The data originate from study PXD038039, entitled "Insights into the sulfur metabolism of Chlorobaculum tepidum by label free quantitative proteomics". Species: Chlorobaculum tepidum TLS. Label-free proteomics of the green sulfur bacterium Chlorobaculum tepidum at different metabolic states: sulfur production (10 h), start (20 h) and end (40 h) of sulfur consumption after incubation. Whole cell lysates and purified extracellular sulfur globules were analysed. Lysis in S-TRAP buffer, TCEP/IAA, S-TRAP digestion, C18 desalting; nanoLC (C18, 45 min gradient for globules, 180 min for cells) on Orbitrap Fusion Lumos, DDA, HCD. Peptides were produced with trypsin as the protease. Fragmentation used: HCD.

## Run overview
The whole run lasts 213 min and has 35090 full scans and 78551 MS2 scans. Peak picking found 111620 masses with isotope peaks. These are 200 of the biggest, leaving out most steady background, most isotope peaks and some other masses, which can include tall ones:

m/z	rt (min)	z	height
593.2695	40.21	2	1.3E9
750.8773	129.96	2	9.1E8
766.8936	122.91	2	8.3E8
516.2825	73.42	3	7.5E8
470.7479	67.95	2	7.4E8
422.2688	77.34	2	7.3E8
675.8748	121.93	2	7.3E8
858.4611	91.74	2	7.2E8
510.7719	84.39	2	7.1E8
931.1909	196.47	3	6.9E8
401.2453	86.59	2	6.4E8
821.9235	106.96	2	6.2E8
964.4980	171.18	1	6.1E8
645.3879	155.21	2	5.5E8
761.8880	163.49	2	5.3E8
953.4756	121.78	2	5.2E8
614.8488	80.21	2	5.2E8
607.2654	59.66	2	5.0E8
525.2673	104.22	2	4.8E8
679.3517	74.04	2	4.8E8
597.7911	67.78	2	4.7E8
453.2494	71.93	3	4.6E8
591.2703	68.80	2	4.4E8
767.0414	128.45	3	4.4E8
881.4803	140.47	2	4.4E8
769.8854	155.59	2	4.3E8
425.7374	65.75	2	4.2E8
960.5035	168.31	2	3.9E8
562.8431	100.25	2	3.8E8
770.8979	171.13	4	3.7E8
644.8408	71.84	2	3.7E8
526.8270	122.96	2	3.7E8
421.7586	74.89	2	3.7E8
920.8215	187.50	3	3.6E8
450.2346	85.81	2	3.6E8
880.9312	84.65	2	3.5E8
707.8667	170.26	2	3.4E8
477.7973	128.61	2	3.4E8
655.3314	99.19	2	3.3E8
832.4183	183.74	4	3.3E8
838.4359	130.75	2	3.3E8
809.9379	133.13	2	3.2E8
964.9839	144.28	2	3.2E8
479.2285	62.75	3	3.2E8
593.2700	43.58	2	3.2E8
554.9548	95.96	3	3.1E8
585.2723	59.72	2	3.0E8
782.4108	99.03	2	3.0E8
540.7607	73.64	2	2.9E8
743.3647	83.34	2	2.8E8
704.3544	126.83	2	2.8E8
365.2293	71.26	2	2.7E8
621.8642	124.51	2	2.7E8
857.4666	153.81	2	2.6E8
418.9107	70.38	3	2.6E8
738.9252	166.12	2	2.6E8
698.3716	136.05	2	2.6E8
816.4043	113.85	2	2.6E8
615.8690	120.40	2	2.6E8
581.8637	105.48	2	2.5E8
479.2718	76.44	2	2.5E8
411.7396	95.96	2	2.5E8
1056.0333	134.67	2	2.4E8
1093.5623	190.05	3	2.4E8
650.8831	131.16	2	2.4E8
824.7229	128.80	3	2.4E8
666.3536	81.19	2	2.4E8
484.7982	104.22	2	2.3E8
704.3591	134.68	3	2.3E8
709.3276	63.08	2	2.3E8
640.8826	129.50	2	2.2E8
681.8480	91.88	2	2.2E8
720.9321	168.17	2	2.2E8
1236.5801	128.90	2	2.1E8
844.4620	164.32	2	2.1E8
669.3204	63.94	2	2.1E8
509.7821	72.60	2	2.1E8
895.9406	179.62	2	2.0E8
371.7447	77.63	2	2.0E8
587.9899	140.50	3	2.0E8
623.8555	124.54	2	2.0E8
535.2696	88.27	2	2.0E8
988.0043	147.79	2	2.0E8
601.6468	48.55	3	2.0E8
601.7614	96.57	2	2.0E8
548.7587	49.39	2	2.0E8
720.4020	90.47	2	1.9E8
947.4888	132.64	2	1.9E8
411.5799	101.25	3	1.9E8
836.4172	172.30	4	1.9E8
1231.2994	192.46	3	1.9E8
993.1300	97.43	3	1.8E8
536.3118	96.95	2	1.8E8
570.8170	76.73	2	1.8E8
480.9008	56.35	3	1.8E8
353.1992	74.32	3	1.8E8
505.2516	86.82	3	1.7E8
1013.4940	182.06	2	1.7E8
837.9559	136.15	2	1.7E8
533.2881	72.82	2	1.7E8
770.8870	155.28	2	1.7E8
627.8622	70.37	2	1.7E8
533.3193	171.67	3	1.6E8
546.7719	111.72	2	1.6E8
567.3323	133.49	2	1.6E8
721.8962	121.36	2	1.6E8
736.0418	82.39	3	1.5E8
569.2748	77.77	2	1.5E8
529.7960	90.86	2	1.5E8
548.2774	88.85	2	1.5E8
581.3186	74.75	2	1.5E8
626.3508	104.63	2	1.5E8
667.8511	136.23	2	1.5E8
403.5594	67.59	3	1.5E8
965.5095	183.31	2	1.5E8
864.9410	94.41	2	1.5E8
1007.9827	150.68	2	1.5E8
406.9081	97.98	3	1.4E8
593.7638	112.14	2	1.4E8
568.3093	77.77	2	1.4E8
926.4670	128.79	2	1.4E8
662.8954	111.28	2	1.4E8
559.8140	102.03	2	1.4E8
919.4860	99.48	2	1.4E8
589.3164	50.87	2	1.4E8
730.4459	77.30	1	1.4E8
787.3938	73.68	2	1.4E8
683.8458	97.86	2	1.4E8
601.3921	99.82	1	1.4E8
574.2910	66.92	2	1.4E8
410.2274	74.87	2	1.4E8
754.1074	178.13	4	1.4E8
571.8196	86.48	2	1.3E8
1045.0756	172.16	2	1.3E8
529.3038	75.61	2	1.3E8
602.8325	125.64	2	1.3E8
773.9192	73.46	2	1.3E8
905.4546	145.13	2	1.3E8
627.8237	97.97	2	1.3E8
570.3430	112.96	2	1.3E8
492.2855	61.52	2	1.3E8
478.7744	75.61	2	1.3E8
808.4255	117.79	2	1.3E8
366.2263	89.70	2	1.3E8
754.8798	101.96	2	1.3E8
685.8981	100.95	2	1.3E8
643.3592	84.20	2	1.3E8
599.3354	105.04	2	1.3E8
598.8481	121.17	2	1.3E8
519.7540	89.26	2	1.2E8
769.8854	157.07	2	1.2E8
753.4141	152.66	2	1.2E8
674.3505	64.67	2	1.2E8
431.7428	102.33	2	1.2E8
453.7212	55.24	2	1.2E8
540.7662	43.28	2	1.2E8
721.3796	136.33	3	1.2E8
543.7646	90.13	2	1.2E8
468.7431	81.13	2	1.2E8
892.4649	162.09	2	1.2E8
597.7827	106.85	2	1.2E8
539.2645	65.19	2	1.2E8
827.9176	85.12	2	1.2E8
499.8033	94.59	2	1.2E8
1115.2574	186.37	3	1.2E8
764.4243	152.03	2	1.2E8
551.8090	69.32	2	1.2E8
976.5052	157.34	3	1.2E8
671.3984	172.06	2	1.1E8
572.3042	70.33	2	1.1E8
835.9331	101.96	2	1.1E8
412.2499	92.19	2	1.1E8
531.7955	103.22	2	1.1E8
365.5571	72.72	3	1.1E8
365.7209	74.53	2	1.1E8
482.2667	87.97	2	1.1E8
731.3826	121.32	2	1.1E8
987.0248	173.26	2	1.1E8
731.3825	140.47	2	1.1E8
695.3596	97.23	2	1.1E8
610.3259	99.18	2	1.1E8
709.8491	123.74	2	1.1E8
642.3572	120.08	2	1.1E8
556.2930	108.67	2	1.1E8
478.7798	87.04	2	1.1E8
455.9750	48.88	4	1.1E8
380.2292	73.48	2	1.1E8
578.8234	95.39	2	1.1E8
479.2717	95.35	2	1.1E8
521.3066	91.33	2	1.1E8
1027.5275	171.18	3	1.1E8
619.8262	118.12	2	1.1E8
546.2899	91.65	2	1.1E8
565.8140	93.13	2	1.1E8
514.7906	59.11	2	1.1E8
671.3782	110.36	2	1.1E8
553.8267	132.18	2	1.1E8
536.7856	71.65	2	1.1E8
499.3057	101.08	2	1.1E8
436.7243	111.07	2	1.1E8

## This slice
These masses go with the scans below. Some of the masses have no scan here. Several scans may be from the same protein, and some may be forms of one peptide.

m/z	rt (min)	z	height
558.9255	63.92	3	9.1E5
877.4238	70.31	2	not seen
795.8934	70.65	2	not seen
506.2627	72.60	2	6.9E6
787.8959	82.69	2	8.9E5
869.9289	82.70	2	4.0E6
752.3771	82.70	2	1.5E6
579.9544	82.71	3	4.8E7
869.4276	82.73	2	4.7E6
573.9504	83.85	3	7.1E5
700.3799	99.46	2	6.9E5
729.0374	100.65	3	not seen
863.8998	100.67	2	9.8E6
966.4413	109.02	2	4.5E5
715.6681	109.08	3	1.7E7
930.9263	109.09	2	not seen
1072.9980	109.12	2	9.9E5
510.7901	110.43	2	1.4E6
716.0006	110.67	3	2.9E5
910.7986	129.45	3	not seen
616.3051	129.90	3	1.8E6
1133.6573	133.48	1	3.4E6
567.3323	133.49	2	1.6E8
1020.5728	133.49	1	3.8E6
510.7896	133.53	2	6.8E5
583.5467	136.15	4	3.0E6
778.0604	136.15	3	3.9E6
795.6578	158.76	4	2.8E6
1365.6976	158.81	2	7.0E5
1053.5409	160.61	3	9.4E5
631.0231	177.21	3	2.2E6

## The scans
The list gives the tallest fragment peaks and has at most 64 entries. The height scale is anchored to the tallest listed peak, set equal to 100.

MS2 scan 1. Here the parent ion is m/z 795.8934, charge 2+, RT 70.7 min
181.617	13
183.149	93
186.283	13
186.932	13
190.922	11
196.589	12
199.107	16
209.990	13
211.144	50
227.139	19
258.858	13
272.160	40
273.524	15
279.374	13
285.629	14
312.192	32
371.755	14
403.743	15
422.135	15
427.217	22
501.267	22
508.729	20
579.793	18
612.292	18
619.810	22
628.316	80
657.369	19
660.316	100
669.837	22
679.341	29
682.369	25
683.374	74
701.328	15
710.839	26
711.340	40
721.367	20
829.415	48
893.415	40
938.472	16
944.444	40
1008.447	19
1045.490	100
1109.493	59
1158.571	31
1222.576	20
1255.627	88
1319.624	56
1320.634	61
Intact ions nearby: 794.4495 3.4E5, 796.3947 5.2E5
Putative peptide: AVTPLTDGDRPM[Oxidation]SSK (confident)
Protein: Porin domain-containing protein (CT0893, Q8KE01)
Fragment ions: 272.160 b3, 312.192 internal-TPL, 427.217 internal-PLTD, 501.267 y5-CH4SO, 628.316 y12-CH4SO++, 657.369 y6-CH4SO, 660.316 y12++, 710.839 y13++, 711.340 y13++ isotope, 721.367 y6, 829.415 y8-CH4SO, 893.415 y8, 944.444 y9-CH4SO, 1008.447 y9, 1045.490 y10-CH4SO, 1109.493 y10, 1158.571 y11-CH4SO, 1222.576 y11, 1255.627 y12-CH4SO, 1319.624 y12, 1320.634 y12 isotope

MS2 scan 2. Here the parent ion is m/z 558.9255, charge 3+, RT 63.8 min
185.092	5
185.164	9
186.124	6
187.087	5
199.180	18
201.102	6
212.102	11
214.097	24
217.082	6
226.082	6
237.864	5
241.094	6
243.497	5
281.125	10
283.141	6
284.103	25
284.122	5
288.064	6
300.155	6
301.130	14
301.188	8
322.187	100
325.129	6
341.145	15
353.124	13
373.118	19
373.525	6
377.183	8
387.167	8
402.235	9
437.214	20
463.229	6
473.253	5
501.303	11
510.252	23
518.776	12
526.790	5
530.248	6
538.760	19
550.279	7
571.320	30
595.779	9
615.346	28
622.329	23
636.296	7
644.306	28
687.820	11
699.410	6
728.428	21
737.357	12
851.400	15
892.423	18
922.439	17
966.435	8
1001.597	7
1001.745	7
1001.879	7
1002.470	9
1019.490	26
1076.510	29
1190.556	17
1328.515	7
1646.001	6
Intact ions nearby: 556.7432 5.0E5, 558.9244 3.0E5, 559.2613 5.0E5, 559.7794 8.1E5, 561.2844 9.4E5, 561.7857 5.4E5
Putative peptide: WNSPNGPANDGKDFR (confident)
Protein: Porin domain-containing protein (CT0893, Q8KE01)
Fragment ions: 185.092 internal-SP, 186.124 internal-GK, 212.102 internal-PN, 283.141 internal-PAN, 284.103 b2-NH3, 301.130 b2, 322.187 y2, 437.214 y3, 510.252 y9++, 530.248 y10-NH3++, 538.760 y10++, 595.779 y11++, 622.329 y5, 644.306 y12++, 687.820 y13++, 737.357 y6, 851.400 y7, 922.439 y8, 1002.470 y9-NH3, 1019.490 y9, 1076.510 y10, 1190.556 y11

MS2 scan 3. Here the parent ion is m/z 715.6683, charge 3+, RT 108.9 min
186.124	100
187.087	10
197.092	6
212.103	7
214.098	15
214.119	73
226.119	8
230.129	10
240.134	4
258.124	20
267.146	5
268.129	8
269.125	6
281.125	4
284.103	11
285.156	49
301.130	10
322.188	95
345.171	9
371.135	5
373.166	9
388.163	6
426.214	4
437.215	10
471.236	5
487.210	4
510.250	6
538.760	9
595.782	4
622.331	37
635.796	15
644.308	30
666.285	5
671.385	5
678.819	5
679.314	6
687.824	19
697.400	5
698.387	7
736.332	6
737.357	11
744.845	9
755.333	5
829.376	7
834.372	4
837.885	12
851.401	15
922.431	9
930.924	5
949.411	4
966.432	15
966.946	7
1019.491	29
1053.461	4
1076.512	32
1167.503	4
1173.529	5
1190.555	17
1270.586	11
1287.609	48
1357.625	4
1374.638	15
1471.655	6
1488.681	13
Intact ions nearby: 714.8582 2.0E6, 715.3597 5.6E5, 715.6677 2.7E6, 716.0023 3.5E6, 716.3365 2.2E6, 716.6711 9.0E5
Compared with scan 2, this peptide measures about 470.23 Da heavier. Shared peaks include that scan's y9, y9++, y10, y10++, y11, y11++, y12++ and y13++.
Putative peptide: NVAWWNSPNGPANDGKDFR (confident)
Protein: Porin domain-containing protein (CT0893, Q8KE01)
Fragment ions: 186.124 a2, 197.092 b2-NH3, 212.103 internal-PN, 214.119 b2, 226.119 internal-GPA, 230.129 internal-AW-CO, 258.124 internal-AW, 267.146 b3-H2O, 268.129 b3-NH3, 269.125 internal-PNG, 285.156 b3, 301.130 internal-WN, 322.188 y2, 345.171 internal-WW-CO, 373.166 internal-WW, 388.163 internal-WNS, 437.215 y3, 471.236 b4, 487.210 internal-WWN, 510.250 y9++, 538.760 y10++, 595.782 y11++, 622.331 y5, 635.796 y12-NH3++, 644.308 y12++, 678.819 y13-H2O++, 679.314 y13-NH3++, 687.824 y13++, 736.332 y14-NH3++, 737.357 y6, 744.845 y14++, 829.376 y15-NH3++, 834.372 y7-NH3, 837.885 y15++, 851.401 y7, 922.431 y8, 930.924 y16++, 1019.491 y9, 1076.512 y10, 1173.529 y11-NH3, 1190.555 y11, 1270.586 y12-NH3, 1287.609 y12, 1357.625 y13-NH3, 1374.638 y13, 1471.655 y14-NH3, 1488.681 y14

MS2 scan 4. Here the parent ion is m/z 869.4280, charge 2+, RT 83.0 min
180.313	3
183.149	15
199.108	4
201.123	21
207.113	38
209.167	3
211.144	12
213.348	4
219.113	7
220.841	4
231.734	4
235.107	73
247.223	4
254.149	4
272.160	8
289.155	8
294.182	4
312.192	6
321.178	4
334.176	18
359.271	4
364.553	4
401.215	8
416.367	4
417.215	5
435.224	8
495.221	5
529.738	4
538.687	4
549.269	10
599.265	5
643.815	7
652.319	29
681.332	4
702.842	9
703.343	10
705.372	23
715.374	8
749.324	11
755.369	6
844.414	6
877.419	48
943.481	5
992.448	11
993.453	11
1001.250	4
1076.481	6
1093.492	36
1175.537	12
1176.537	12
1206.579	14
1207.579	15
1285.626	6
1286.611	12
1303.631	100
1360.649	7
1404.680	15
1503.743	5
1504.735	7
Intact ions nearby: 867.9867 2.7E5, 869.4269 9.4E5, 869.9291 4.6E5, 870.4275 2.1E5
Putative peptide: YAVTPLTDGDRPMSSK (confident)
Protein: Porin domain-containing protein (CT0893, Q8KE01)
Fragment ions: 183.149 internal-PL-CO, 199.108 internal-TP, 201.123 internal-VT, 207.113 a2, 211.144 internal-PL, 235.107 b2, 254.149 internal-AVT-H2O, 272.160 internal-AVT, 294.182 internal-TPL-H2O, 312.192 internal-TPL, 321.178 y3, 334.176 b3, 417.215 b4-H2O, 435.224 b4, 549.269 y5, 599.265 internal-PLTDGD, 652.319 y12++, 702.842 y13++, 703.343 y13++ isotope, 705.372 y6, 877.419 y8, 992.448 y9, 993.453 y9 isotope, 1093.492 y10, 1206.579 y11, 1207.579 y11 isotope, 1285.626 y12-H2O, 1286.611 y12-NH3, 1303.631 y12, 1404.680 y13, 1503.743 y14, 1504.735 y14 isotope

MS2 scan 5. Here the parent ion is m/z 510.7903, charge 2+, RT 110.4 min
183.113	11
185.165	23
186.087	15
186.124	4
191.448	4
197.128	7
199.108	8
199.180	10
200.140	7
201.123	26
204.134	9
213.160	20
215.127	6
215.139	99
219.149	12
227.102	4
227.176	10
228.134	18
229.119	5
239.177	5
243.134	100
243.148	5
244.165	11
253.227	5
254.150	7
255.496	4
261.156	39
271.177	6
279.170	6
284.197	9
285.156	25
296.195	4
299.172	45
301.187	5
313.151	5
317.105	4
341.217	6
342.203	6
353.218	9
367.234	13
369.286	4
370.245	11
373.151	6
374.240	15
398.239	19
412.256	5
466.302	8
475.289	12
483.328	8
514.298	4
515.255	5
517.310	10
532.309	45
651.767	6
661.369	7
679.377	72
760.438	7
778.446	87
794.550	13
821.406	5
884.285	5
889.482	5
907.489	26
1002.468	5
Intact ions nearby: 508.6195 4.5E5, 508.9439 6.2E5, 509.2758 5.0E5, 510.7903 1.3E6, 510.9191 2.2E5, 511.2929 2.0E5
Putative peptide: LEVFGTLGGK (confident)
Protein: Porin domain-containing protein (CT0893, Q8KE01)
Fragment ions: 186.124 y2-H2O, 201.123 internal-EV-CO, 204.134 y2, 215.139 a2, 228.134 internal-LGG, 229.119 internal-EV, 243.134 b2, 243.148 y3-H2O, 261.156 y3, 342.203 b3, 374.240 y4, 475.289 y5, 514.298 y6-H2O, 532.309 y6, 661.369 y7-H2O, 679.377 y7, 778.446 y8, 889.482 y9-H2O, 907.489 y9

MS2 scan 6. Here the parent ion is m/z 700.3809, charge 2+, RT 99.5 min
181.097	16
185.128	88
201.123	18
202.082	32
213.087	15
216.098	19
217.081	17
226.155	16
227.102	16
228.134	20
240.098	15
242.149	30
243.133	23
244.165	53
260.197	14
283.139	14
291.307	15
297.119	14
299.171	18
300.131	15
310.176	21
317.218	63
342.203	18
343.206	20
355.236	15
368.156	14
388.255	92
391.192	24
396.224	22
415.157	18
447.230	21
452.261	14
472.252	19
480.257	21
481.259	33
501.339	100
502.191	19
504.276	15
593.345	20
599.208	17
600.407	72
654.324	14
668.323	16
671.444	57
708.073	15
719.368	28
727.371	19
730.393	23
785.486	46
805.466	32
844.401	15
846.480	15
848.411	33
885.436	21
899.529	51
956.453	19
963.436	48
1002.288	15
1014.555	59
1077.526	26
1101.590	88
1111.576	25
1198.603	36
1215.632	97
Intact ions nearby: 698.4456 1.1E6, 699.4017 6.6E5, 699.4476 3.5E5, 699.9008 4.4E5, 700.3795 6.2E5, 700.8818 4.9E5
Putative peptide: ALNSDNNAVLAGLK (confident)
Protein: Porin domain-containing protein (CT0893, Q8KE01)
Fragment ions: 185.128 b2, 202.082 internal-NS, 228.134 internal-LN, 242.149 internal-LAG, 260.197 y2, 299.171 b3, 300.131 internal-NNA, 317.218 y3, 355.236 internal-AVLA, 388.255 y4, 415.157 internal-DNNA, 501.339 y5, 600.407 y6, 671.444 y7, 785.486 y8, 899.529 y9, 1014.555 y10, 1101.590 y11, 1198.603 y12-NH3, 1215.632 y12

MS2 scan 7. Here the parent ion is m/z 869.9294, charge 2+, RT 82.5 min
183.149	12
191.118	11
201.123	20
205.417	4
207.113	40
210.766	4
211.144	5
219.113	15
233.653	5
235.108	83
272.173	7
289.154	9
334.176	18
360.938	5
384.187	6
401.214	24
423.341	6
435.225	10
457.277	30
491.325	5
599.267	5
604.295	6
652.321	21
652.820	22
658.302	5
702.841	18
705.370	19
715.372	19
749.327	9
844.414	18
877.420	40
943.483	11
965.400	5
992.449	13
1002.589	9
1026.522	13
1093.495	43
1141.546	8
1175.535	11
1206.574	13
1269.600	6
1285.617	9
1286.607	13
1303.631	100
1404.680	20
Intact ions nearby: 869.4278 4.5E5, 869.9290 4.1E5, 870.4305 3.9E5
Putative peptide: YAVTPLTDGDRPMSSK with an M+1 precursor (confident)
Protein: Porin domain-containing protein (CT0893, Q8KE01)
Fragment ions: 183.149 internal-PL-CO, 201.123 internal-VT, 207.113 a2, 211.144 internal-PL, 235.108 b2, 334.176 b3, 435.225 b4, 599.267 internal-PLTDGD, 652.321 y12++, 652.820 y12++ isotope, 702.841 y13++, 705.370 y6, 877.420 y8, 992.449 y9, 1093.495 y10, 1206.574 y11, 1269.600 b12-NH3, 1285.617 y12-H2O, 1286.607 y12-NH3, 1303.631 y12, 1404.680 y13

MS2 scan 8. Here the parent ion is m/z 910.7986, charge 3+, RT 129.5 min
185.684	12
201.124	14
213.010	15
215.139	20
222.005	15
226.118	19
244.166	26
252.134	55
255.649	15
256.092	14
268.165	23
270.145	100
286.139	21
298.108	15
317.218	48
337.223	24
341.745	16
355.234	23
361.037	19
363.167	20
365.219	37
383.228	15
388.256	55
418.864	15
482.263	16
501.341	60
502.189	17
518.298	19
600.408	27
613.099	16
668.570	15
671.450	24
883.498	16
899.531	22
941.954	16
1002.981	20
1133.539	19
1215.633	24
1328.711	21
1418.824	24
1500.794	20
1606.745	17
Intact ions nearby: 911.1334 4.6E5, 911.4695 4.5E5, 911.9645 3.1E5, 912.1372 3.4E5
Relative to scan 6, this peptide measures about 1330.63 Da heavier. Recurring here: that scan's y3, y4, y5, y6, y7, y9 and y12.
Putative peptide: PATLYAQYAHNTALNSDNNAVLAGLK (fairly confident)
Protein: Porin domain-containing protein (CT0893, Q8KE01)
Fragment ions: 215.139 internal-TL, 252.134 b3-H2O, 270.145 b3, 317.218 y3, 355.234 a4, 363.167 internal-YAQ, 365.219 b4-H2O, 383.228 b4, 388.256 y4, 501.341 y5, 600.408 y6, 671.450 y7, 899.531 y9, 1215.633 y12, 1328.711 y13, 1500.794 y15

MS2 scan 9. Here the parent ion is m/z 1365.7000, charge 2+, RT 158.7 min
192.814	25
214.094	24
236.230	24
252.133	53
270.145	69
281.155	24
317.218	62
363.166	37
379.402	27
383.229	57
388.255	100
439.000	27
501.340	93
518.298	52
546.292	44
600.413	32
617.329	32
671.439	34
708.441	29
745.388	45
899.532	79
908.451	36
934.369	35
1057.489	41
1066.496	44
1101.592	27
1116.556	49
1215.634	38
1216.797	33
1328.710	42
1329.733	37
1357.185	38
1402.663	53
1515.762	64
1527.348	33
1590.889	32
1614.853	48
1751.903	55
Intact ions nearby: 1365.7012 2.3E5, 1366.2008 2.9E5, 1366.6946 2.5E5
Same neutral mass as scan 8, at another charge, but 29 min later. The peaks in common include that scan's y3, y4, y5, y6, y7, y9, y12 and y13.
Putative peptide: PATLYAQYAHNTALNSDNNAVLAGLK (confident)
Protein: Porin domain-containing protein (CT0893, Q8KE01)
Fragment ions: 252.133 b3-H2O, 270.145 b3, 317.218 y3, 363.166 internal-YAQ, 383.229 b4, 388.255 y4, 501.340 y5, 518.298 a5, 546.292 b5, 600.413 y6, 617.329 b6, 671.439 y7, 745.388 b7, 899.532 y9, 908.451 b8, 1057.489 b20-NH3++, 1101.592 y11, 1116.556 b10, 1215.634 y12, 1328.710 y13, 1357.185 p-NH3++, 1402.663 b13, 1515.762 b14, 1614.853 y16, 1751.903 y17

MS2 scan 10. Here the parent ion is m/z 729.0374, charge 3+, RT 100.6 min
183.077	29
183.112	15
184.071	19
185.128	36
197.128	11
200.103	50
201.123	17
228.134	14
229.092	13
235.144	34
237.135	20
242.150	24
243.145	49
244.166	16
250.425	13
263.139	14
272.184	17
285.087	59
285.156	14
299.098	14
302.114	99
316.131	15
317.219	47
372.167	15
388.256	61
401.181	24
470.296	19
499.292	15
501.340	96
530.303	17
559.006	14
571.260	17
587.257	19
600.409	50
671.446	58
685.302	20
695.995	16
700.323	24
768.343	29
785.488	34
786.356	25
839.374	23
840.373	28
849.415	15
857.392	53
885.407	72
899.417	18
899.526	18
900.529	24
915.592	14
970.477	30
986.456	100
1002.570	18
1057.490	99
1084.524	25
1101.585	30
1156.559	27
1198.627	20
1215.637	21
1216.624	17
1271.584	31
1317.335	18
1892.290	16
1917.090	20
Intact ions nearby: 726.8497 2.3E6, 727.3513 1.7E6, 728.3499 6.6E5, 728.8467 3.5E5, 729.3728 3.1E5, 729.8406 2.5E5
Compared with scan 8, the neutral mass is about 545.28 Da lighter. Recurring here: scan 8's y3, y4, y5, y6, y7, y9 and y12.
Putative peptide: AQYAHNTALNSDNNAVLAGLK (confident)
Protein: Porin domain-containing protein (CT0893, Q8KE01)
Fragment ions: 183.077 b2-NH3, 185.128 internal-AL, 200.103 b2, 228.134 internal-LN, 229.092 internal-NN, 242.150 internal-LAG, 285.156 internal-NAV, 317.219 y3, 372.167 internal-YAH, 388.256 y4, 501.340 y5, 571.260 b5, 600.409 y6, 671.446 y7, 685.302 b6, 768.343 b7-H2O, 785.488 y8, 786.356 b7, 839.374 b8-H2O, 840.373 b8-NH3, 857.392 b8, 899.526 y9, 970.477 b9, 1084.524 b10, 1101.585 y11, 1215.637 y12

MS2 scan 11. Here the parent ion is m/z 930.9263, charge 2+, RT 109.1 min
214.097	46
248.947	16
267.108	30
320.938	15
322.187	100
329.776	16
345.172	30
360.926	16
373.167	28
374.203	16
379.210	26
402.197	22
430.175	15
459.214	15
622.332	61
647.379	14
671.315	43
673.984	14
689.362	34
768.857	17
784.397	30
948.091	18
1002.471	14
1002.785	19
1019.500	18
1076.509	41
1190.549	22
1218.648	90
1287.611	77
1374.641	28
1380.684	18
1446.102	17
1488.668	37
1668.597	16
Compared with scan 2, this peptide measures about 186.08 Da heavier. Shared peaks include that scan's y2, y5, y9, y10 and y11.
Putative peptide: WWNSPNGPANDGKDFR (confident)
Protein: Porin domain-containing protein (CT0893, Q8KE01)
Fragment ions: 322.187 y2, 345.172 a2, 373.167 b2, 459.214 a3, 622.332 y5, 1002.471 y9-NH3, 1019.500 y9, 1076.509 y10, 1190.549 y11, 1287.611 y12, 1374.641 y13, 1488.668 y14

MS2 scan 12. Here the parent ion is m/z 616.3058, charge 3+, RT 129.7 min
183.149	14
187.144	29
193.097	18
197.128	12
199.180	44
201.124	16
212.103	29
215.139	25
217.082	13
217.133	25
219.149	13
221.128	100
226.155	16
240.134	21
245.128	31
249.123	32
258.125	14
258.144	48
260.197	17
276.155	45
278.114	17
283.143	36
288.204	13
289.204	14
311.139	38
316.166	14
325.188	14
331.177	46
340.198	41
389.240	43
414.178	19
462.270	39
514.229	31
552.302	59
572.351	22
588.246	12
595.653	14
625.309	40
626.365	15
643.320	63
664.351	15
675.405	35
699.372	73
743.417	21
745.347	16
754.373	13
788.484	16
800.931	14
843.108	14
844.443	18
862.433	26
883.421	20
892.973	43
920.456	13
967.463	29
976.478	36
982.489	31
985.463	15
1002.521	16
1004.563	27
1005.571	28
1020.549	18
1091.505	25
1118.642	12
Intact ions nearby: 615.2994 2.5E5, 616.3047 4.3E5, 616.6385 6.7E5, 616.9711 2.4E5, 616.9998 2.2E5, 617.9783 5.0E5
Putative peptide: KPGGW[Oxidation]TLDGGYFYIEK (tentative); or KP[Oxidation]GGWTLDGGYFYIEK (doubtful)
Protein: Porin domain-containing protein (CT0893, Q8KE01), if the peptide is right
Fragment ions for the first candidate: 212.103 internal-PGG, 226.155 b2, 258.144 y2-H2O, 276.155 y2, 278.114 internal-GGY, 340.198 b4, 389.240 y3, 414.178 internal-PGGW[Oxidation], 552.302 y4, 625.309 b6-H2O, 643.320 b6, 699.372 y5, 745.347 y12-H2O++, 862.433 y6, 967.463 b10-H2O, 976.478 y8, 1091.505 y9

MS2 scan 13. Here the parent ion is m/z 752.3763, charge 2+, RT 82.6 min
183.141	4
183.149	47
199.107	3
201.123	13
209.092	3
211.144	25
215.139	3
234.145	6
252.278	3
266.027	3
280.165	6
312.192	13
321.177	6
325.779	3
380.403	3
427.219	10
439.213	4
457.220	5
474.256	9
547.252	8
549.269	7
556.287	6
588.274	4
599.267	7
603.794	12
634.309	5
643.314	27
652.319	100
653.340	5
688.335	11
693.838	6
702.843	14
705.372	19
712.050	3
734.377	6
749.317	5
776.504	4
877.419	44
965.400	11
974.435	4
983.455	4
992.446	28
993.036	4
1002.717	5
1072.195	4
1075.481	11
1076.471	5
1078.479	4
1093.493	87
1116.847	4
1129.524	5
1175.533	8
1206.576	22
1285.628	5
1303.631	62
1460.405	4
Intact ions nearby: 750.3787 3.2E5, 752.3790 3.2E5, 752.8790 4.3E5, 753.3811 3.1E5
Against scan 4, the neutral mass is about 234.10 Da lighter. The two peak together, so the shorter may have broken off the longer in the ion source. Shared peaks include that scan's y6, y8, y9, y10, y11, y12, y12++ and y13++. Moved by the same mass: that scan's b4 to 201.123 (b2 here).
Putative peptide: VTPLTDGDRPMSSK (confident)
Protein: Porin domain-containing protein (CT0893, Q8KE01)
Fragment ions: 183.149 internal-PL-CO, 199.107 internal-TP, 201.123 b2, 211.144 internal-PL, 215.139 internal-LT, 234.145 y2, 280.165 b3-H2O, 312.192 internal-TPL, 321.177 y3, 427.219 internal-PLTD, 439.213 y8++, 547.252 y10++, 549.269 y5, 599.267 internal-PLTDGD, 603.794 y11++, 643.314 y12-H2O++, 652.319 y12++, 693.838 y13-H2O++, 702.843 y13++, 705.372 y6, 877.419 y8, 974.435 y9-H2O, 992.446 y9, 1075.481 y10-H2O, 1076.471 y10-NH3, 1093.493 y10, 1206.576 y11, 1285.628 y12-H2O, 1303.631 y12

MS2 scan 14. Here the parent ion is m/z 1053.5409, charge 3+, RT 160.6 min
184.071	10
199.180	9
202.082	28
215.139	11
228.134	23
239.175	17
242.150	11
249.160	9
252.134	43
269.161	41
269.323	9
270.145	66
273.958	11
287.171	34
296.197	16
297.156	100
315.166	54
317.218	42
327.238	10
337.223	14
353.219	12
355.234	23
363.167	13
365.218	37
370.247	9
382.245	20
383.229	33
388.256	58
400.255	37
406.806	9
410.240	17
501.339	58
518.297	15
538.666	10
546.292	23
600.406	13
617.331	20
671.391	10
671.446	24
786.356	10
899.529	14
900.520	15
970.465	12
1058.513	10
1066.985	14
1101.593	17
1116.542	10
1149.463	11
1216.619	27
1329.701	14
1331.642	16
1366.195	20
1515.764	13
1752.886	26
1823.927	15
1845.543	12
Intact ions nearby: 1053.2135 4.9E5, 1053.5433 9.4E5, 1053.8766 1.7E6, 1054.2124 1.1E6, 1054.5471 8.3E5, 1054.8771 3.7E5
Compared with scan 9, the neutral mass is about 428.22 Da heavier. Shared peaks include that scan's y3, y4, y5, y6, y7, y9 and y11.
Putative peptide: LGGSLPATLYAQYAHNTALN[Deamidated]SDNNAVLAGLK (fairly confident)
Protein: Porin domain-containing protein (CT0893, Q8KE01)
Fragment ions: 184.071 internal-GGS-H2O, 202.082 internal-GGS, 215.139 internal-TL, 228.134 b3, 242.150 internal-LAG, 252.134 internal-PAT-H2O, 270.145 internal-PAT, 287.171 a4, 297.156 b4-H2O, 315.166 b4, 317.218 y3, 355.234 internal-AVLA, 363.167 internal-YAQ, 370.247 y4-H2O, 383.229 internal-LPAT, 388.256 y4, 410.240 b5-H2O, 501.339 y5, 546.292 internal-PATLY, 600.406 y6, 617.331 internal-PATLYA, 671.446 y7, 899.529 y9, 1101.593 y11, 1216.619 y12, 1329.701 y13, 1366.195 y26++, 1752.886 y17, 1823.927 y18

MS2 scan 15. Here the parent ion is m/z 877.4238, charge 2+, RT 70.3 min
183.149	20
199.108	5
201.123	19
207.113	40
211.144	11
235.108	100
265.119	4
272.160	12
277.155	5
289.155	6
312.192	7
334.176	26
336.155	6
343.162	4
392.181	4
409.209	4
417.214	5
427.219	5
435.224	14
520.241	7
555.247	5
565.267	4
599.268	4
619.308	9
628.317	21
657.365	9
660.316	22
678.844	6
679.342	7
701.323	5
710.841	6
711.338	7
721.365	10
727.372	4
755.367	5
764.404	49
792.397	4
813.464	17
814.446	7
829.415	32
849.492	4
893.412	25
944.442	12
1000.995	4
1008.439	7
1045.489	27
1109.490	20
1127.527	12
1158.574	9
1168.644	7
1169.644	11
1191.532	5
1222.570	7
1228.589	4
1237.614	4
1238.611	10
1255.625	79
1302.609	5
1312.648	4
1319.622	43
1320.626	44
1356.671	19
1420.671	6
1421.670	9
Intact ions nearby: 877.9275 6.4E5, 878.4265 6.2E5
Relative to scan 4, this peptide measures about 15.99 Da heavier. Recurring here: that scan's b2, b3 and b4. Shifted by that mass: that scan's y5 to 565.267, y6 to 721.365, y8 to 893.412, y9 to 1008.439, y10 to 1109.490.
Putative peptide: YAVTPLTDGDRPM[Oxidation]SSK (confident)
Protein: Porin domain-containing protein (CT0893, Q8KE01)
Fragment ions: 207.113 a2, 235.108 b2, 272.160 internal-AVT, 312.192 internal-TPL, 334.176 b3, 417.214 b4-H2O, 427.219 internal-PLTD, 435.224 b4, 555.247 y10++, 565.267 y5, 599.268 internal-PLTDGD, 628.317 y12-CH4SO++, 657.365 y6-CH4SO, 660.316 y12++, 678.844 y13-CH4SO++, 679.342 y13-CH4SO++ isotope, 710.841 y13++, 711.338 y13++ isotope, 721.365 y6, 829.415 y8-CH4SO, 893.412 y8, 944.442 y9-CH4SO, 1008.439 y9, 1045.489 y10-CH4SO, 1109.490 y10, 1158.574 y11-CH4SO, 1222.570 y11, 1255.625 y12-CH4SO, 1302.609 y12-NH3, 1319.622 y12, 1320.626 y12 isotope, 1356.671 y13-CH4SO, 1420.671 y13, 1421.670 y13 isotope

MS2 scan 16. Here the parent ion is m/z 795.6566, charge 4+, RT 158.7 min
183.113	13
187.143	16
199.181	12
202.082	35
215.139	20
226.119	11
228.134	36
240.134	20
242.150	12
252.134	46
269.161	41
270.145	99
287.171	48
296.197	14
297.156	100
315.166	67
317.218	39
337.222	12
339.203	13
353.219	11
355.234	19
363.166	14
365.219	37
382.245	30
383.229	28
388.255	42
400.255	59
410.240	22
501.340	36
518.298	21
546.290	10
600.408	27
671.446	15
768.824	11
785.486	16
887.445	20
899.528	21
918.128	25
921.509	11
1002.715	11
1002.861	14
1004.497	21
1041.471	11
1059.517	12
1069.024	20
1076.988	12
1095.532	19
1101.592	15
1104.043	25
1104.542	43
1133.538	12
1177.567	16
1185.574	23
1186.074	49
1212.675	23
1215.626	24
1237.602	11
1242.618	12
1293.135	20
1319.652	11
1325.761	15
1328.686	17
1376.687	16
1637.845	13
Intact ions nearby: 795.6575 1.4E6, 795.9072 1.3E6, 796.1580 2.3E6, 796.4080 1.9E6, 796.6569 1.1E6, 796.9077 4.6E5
Putative peptide: none found

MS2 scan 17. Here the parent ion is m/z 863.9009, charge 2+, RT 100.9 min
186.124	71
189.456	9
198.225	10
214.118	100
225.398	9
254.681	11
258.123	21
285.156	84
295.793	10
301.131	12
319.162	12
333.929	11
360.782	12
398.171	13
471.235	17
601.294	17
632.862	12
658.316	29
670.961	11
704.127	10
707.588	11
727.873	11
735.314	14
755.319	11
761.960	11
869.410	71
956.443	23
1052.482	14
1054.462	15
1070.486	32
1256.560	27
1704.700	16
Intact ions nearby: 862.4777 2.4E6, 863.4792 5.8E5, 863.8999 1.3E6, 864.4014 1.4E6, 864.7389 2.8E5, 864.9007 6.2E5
Compared with scan 3, the neutral mass is about 418.20 Da lighter. Shared peaks include that scan's b2, b3 and b4. Moved by the same mass: scan 3's y6 to 319.162 (y3 here), y9 to 601.294 (y6 here), y10 to 658.316 (y7 here), y12 to 869.410 (y9 here), y13 to 956.443 (y10 here).
Putative peptide: NVAWWNSPNGPANDGK (confident)
Protein: Porin domain-containing protein (CT0893, Q8KE01)
Fragment ions: 186.124 a2, 214.118 b2, 258.123 internal-AW, 285.156 b3, 301.131 internal-WN, 319.162 y3, 471.235 b4, 601.294 y6, 658.316 y7, 869.410 y9, 956.443 y10, 1052.482 y11-H2O, 1070.486 y11, 1256.560 y12

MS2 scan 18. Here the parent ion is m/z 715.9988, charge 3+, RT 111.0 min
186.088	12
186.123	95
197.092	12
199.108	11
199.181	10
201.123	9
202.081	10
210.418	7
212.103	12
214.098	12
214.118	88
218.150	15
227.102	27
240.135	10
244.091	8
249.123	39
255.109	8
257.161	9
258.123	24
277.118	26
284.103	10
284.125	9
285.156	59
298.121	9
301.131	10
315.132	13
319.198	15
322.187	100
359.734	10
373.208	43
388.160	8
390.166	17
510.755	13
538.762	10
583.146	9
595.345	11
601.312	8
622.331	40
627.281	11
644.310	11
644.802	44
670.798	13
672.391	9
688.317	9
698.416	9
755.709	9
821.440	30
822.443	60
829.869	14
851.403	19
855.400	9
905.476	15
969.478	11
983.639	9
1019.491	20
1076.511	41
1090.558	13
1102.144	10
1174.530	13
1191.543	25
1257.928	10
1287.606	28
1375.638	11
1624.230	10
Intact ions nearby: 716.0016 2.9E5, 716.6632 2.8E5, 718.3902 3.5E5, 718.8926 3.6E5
Compared with scan 3, the neutral mass is about 0.99 Da heavier. Shared peaks include that scan's b2, b3, y2, y5, y7, y9, y10 and y10++. Shifted by that mass, divided by the ion's charge: scan 3's y11 to 1191.543, y12++ to 644.802, y13 to 1375.638, y13++ to 688.317.
Putative peptide: NVAWWNSPN[Deamidated]GPANDGKDFR (confident)
Protein: Porin domain-containing protein (CT0893, Q8KE01)
Fragment ions: 186.088 internal-AN, 186.123 a2, 197.092 b2-NH3, 202.081 internal-NS, 214.118 b2, 257.161 a3, 258.123 internal-AW, 285.156 b3, 301.131 internal-WN, 322.187 y2, 388.160 internal-WNS, 538.762 y10++, 622.331 y5, 644.802 y12++, 688.317 y13++, 829.869 y15-NH3++, 851.403 y7, 855.400 b16++, 1019.491 y9, 1076.511 y10, 1174.530 y11-NH3, 1191.543 y11, 1375.638 y13

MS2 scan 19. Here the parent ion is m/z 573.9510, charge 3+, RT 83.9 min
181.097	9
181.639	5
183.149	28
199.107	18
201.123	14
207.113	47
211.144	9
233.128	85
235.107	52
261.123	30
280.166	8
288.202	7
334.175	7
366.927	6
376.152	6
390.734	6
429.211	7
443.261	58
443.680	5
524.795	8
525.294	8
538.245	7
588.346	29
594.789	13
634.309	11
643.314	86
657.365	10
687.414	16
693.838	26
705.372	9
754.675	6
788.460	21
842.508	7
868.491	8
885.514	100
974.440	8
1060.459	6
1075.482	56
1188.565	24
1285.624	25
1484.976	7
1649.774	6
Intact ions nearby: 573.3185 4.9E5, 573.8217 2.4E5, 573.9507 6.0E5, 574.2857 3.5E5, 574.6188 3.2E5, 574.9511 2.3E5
Putative peptide: YAVTPLTD[Dehydrated]GDRPMSSK (doubtful); or YAVTPLTDGD[Dehydrated]RPMSSK (doubtful)
Protein: Porin domain-containing protein (CT0893, Q8KE01), if the peptide is right
Fragment ions for the first candidate: 181.097 internal-TP-H2O, 183.149 internal-PL-CO, 199.107 internal-TP, 201.123 internal-VT, 207.113 a2, 211.144 internal-PL, 235.107 b2, 334.175 b3, 538.245 y10++, 594.789 y11++, 634.309 y12-H2O++, 643.314 y12++, 693.838 y13++, 705.372 y6, 974.440 y9, 1075.482 y10, 1188.565 y11, 1285.624 y12

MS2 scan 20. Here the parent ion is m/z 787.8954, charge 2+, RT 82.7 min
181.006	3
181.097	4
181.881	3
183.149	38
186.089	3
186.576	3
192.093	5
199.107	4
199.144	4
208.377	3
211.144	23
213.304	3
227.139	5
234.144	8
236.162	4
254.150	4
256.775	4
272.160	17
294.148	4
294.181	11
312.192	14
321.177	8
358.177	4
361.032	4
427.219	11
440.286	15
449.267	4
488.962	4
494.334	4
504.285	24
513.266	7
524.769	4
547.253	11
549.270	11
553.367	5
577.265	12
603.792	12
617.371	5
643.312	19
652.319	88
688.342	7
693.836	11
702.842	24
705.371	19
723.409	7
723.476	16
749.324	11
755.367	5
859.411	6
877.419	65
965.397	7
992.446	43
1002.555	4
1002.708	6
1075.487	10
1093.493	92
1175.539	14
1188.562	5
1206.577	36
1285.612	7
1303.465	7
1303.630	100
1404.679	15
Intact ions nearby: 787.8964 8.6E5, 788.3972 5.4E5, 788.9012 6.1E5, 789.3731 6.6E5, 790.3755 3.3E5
Relative to scan 1, this peptide measures about 16.00 Da lighter. The peaks in common include scan 1's b3. Moved by the same mass: scan 1's y6 to 705.371, y8 to 877.419, y9 to 992.446, y10 to 1093.493, y11 to 1206.577.
Putative peptide: AVTPLTDGDRPMSSK (confident)
Protein: Porin domain-containing protein (CT0893, Q8KE01)
Fragment ions: 181.097 internal-TP-H2O, 183.149 internal-PL-CO, 199.107 internal-TP, 211.144 internal-PL, 234.144 y2, 254.150 b3-H2O, 272.160 b3, 294.181 internal-TPL-H2O, 312.192 internal-TPL, 321.177 y3, 427.219 internal-PLTD, 547.253 y10++, 549.270 y5, 603.792 y11++, 643.312 y12-H2O++, 652.319 y12++, 688.342 y6-NH3, 693.836 y13-H2O++, 702.842 y13++, 705.371 y6, 859.411 y8-H2O, 877.419 y8, 992.446 y9, 1075.487 y10-H2O, 1093.493 y10, 1188.562 y11-H2O, 1206.577 y11, 1285.612 y12-H2O, 1303.630 y12, 1404.679 y13

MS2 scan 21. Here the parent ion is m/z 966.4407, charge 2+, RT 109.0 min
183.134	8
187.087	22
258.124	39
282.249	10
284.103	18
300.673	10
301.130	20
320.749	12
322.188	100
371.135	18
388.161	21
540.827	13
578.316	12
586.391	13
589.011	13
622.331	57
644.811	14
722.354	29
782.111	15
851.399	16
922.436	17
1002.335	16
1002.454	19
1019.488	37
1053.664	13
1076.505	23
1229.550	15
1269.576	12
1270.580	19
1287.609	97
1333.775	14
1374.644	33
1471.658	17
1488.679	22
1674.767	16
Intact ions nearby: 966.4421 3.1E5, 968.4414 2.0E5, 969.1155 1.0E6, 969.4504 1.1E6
Relative to scan 11, the neutral mass is about 71.03 Da heavier. Recurring here: scan 11's y2, y5, y9, y10, y12, y13 and y14.
Putative peptide: AWWNSPNGPANDGKDFR (confident)
Protein: Porin domain-containing protein (CT0893, Q8KE01)
Fragment ions: 258.124 b2, 301.130 internal-WN, 322.188 y2, 388.161 internal-WNS, 622.331 y5, 851.399 y7, 922.436 y8, 1002.454 y9-NH3, 1019.488 y9, 1076.505 y10, 1270.580 y12-NH3, 1287.609 y12, 1374.644 y13, 1471.658 y14-NH3, 1488.679 y14, 1674.767 y15

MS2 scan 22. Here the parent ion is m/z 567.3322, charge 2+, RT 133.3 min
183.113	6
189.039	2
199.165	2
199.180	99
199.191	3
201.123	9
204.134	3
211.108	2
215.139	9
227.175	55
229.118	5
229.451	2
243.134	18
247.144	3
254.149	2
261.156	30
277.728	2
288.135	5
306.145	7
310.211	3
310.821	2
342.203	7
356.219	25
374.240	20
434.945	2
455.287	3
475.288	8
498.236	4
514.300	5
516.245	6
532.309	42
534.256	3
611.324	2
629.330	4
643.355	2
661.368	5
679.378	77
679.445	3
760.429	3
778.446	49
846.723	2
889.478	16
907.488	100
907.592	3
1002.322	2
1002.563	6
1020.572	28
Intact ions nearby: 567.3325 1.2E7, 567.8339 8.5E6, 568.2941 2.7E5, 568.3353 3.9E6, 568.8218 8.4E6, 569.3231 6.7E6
Against scan 5, the neutral mass is about 113.08 Da heavier. Recurring here: scan 5's y2, y3, y4, y5, y6, y7, y8 and y9. Moved by the same mass: that scan's b2 to 356.219 (b3 here), b3 to 455.287 (b4 here).
Putative peptide: ILEVFGTLGGK (confident)
Protein: Porin domain-containing protein (CT0893, Q8KE01)
Fragment ions: 199.180 a2, 201.123 internal-EV-CO, 204.134 y2, 211.108 internal-EV-H2O, 215.139 internal-TL, 227.175 b2, 229.118 internal-EV, 243.134 internal-LE, 247.144 internal-VF, 261.156 y3, 288.135 internal-FGT-H2O, 306.145 internal-FGT, 342.203 internal-LEV, 356.219 b3, 374.240 y4, 455.287 b4, 475.288 y5, 514.300 y6-H2O, 532.309 y6, 661.368 y7-H2O, 679.378 y7, 760.429 b7, 778.446 y8, 889.478 y9-H2O, 907.488 y9, 1002.563 y10-H2O, 1020.572 y10

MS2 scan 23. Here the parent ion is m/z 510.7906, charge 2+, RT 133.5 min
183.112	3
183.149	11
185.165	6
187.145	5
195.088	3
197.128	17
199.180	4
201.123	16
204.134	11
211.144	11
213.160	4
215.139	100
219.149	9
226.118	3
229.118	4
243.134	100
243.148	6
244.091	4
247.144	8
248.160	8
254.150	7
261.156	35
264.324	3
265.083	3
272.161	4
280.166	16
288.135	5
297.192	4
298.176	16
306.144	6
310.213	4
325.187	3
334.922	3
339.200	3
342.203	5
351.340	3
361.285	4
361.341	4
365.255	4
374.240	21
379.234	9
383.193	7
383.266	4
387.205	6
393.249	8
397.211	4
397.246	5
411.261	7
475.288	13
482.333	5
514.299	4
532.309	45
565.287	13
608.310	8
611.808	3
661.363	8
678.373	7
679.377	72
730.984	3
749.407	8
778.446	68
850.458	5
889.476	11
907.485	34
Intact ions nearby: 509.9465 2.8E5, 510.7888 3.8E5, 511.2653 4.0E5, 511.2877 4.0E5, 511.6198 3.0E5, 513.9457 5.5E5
Same precursor as scan 5, but 23 min later. Recurring here: scan 5's y2, y3, y4, y5, y6, y7, y8 and y9.
Putative peptide: LEVFGTLGGK (confident)
Protein: Porin domain-containing protein (CT0893, Q8KE01)
Fragment ions: 201.123 internal-EV-CO, 204.134 y2, 215.139 a2, 219.149 internal-VF-CO, 229.118 internal-EV, 243.134 b2, 247.144 internal-VF, 254.150 internal-GTL-H2O, 261.156 y3, 272.161 internal-GTL, 288.135 internal-FGT-H2O, 306.144 internal-FGT, 342.203 b3, 374.240 y4, 475.288 y5, 514.299 y6-H2O, 532.309 y6, 661.363 y7-H2O, 679.377 y7, 778.446 y8, 889.476 y9-H2O, 907.485 y9

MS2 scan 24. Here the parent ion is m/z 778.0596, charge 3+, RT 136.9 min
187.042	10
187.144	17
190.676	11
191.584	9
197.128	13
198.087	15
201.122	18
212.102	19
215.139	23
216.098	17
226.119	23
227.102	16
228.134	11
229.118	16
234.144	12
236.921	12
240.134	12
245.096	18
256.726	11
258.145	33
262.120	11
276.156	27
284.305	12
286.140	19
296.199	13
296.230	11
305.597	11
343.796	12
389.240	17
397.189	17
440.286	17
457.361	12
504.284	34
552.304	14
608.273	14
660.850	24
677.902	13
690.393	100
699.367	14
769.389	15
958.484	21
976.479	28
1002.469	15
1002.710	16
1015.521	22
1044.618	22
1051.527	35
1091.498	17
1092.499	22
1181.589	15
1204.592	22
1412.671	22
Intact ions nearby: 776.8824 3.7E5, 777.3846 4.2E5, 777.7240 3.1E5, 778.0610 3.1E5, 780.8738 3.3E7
Putative peptide: LGSDKKPGGWTLDGGYFYIEK with an M+1 precursor (fairly confident)
Protein: Porin domain-containing protein (CT0893, Q8KE01)
Fragment ions: 212.102 internal-PGG, 240.134 b3-H2O, 258.145 b3, 276.156 y2, 286.140 internal-LDG, 389.240 y3, 552.304 y4, 699.367 y5, 976.479 y8, 1091.498 y9, 1092.499 y9 isotope, 1204.592 y10

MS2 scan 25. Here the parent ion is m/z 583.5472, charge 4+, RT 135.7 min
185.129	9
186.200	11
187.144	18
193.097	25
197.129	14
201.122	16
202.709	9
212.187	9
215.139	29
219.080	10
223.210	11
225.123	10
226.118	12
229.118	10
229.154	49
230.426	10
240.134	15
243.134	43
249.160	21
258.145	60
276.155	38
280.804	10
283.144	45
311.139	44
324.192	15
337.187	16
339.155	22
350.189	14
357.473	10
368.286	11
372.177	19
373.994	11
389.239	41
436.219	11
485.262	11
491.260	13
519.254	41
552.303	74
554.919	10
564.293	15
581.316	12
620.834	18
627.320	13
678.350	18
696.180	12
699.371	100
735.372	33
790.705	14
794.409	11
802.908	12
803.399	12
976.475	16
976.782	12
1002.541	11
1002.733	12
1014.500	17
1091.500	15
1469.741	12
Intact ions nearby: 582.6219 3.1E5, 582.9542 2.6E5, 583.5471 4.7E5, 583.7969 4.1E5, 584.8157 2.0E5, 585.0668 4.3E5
Putative peptide: LGSDKKPGGWTLDGGYFYIEK (fairly confident)
Protein: Porin domain-containing protein (CT0893, Q8KE01)
Fragment ions: 240.134 b3-H2O, 258.145 b3, 276.155 y2, 350.189 y5++, 389.239 y3, 552.303 y4, 564.293 b11++, 620.834 b12++, 678.350 b13++, 699.371 y5, 735.372 b15++, 976.475 y8, 1091.500 y9, 1469.741 b15

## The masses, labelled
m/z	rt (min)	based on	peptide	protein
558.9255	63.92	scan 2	WNSPNGPANDGKDFR	Porin domain-containing protein (Q8KE01)
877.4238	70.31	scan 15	YAVTPLTDGDRPM[Oxidation]SSK	Porin domain-containing protein (Q8KE01)
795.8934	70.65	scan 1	AVTPLTDGDRPM[Oxidation]SSK	Porin domain-containing protein (Q8KE01)
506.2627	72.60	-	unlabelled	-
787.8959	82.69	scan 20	AVTPLTDGDRPMSSK	Porin domain-containing protein (Q8KE01)
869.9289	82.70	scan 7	YAVTPLTDGDRPMSSK with an M+1 precursor	Porin domain-containing protein (Q8KE01)
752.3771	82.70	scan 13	VTPLTDGDRPMSSK	Porin domain-containing protein (Q8KE01)
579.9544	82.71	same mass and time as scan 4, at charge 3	YAVTPLTDGDRPMSSK	Porin domain-containing protein (Q8KE01)
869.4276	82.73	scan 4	YAVTPLTDGDRPMSSK	Porin domain-containing protein (Q8KE01)
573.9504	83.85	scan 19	YAVTPLTD[Dehydrated]GDRPMSSK (only a guess)	Porin domain-containing protein (Q8KE01), if the peptide is right
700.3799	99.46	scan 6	ALNSDNNAVLAGLK	Porin domain-containing protein (Q8KE01)
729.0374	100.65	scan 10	AQYAHNTALNSDNNAVLAGLK	Porin domain-containing protein (Q8KE01)
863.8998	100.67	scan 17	NVAWWNSPNGPANDGK	Porin domain-containing protein (Q8KE01)
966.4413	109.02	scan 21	AWWNSPNGPANDGKDFR	Porin domain-containing protein (Q8KE01)
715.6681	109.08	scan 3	NVAWWNSPNGPANDGKDFR	Porin domain-containing protein (Q8KE01)
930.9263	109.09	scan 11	WWNSPNGPANDGKDFR	Porin domain-containing protein (Q8KE01)
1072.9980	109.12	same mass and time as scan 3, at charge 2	NVAWWNSPNGPANDGKDFR	Porin domain-containing protein (Q8KE01)
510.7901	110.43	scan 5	LEVFGTLGGK	Porin domain-containing protein (Q8KE01)
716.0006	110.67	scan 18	NVAWWNSPN[Deamidated]GPANDGKDFR	Porin domain-containing protein (Q8KE01)
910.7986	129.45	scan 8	PATLYAQYAHNTALNSDNNAVLAGLK	Porin domain-containing protein (Q8KE01)
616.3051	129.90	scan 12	KPGGW[Oxidation]TLDGGYFYIEK (uncertain)	Porin domain-containing protein (Q8KE01), if the peptide is right
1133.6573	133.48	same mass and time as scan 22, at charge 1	ILEVFGTLGGK	Porin domain-containing protein (Q8KE01)
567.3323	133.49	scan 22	ILEVFGTLGGK	Porin domain-containing protein (Q8KE01)
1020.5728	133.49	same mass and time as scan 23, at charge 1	LEVFGTLGGK	Porin domain-containing protein (Q8KE01)
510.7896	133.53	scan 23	LEVFGTLGGK	Porin domain-containing protein (Q8KE01)
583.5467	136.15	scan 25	LGSDKKPGGWTLDGGYFYIEK	Porin domain-containing protein (Q8KE01)
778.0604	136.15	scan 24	LGSDKKPGGWTLDGGYFYIEK with an M+1 precursor	Porin domain-containing protein (Q8KE01)
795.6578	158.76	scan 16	unlabelled	-
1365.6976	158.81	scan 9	PATLYAQYAHNTALNSDNNAVLAGLK	Porin domain-containing protein (Q8KE01)
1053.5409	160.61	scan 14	LGGSLPATLYAQYAHNTALN[Deamidated]SDNNAVLAGLK	Porin domain-containing protein (Q8KE01)
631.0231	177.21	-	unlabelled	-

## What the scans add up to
- Scans 1, 2, 3, 4, 5, 6, 7, 8, 9, 10, 11, 13, 14, 15, 17, 18, 20, 21, 22, 23, 24 and 25: 15 peptides of Porin domain-containing protein (CT0893, Q8KE01). These scans cover residues 236-333 of its 388 residues. Scans 12 and 19 may belong here too.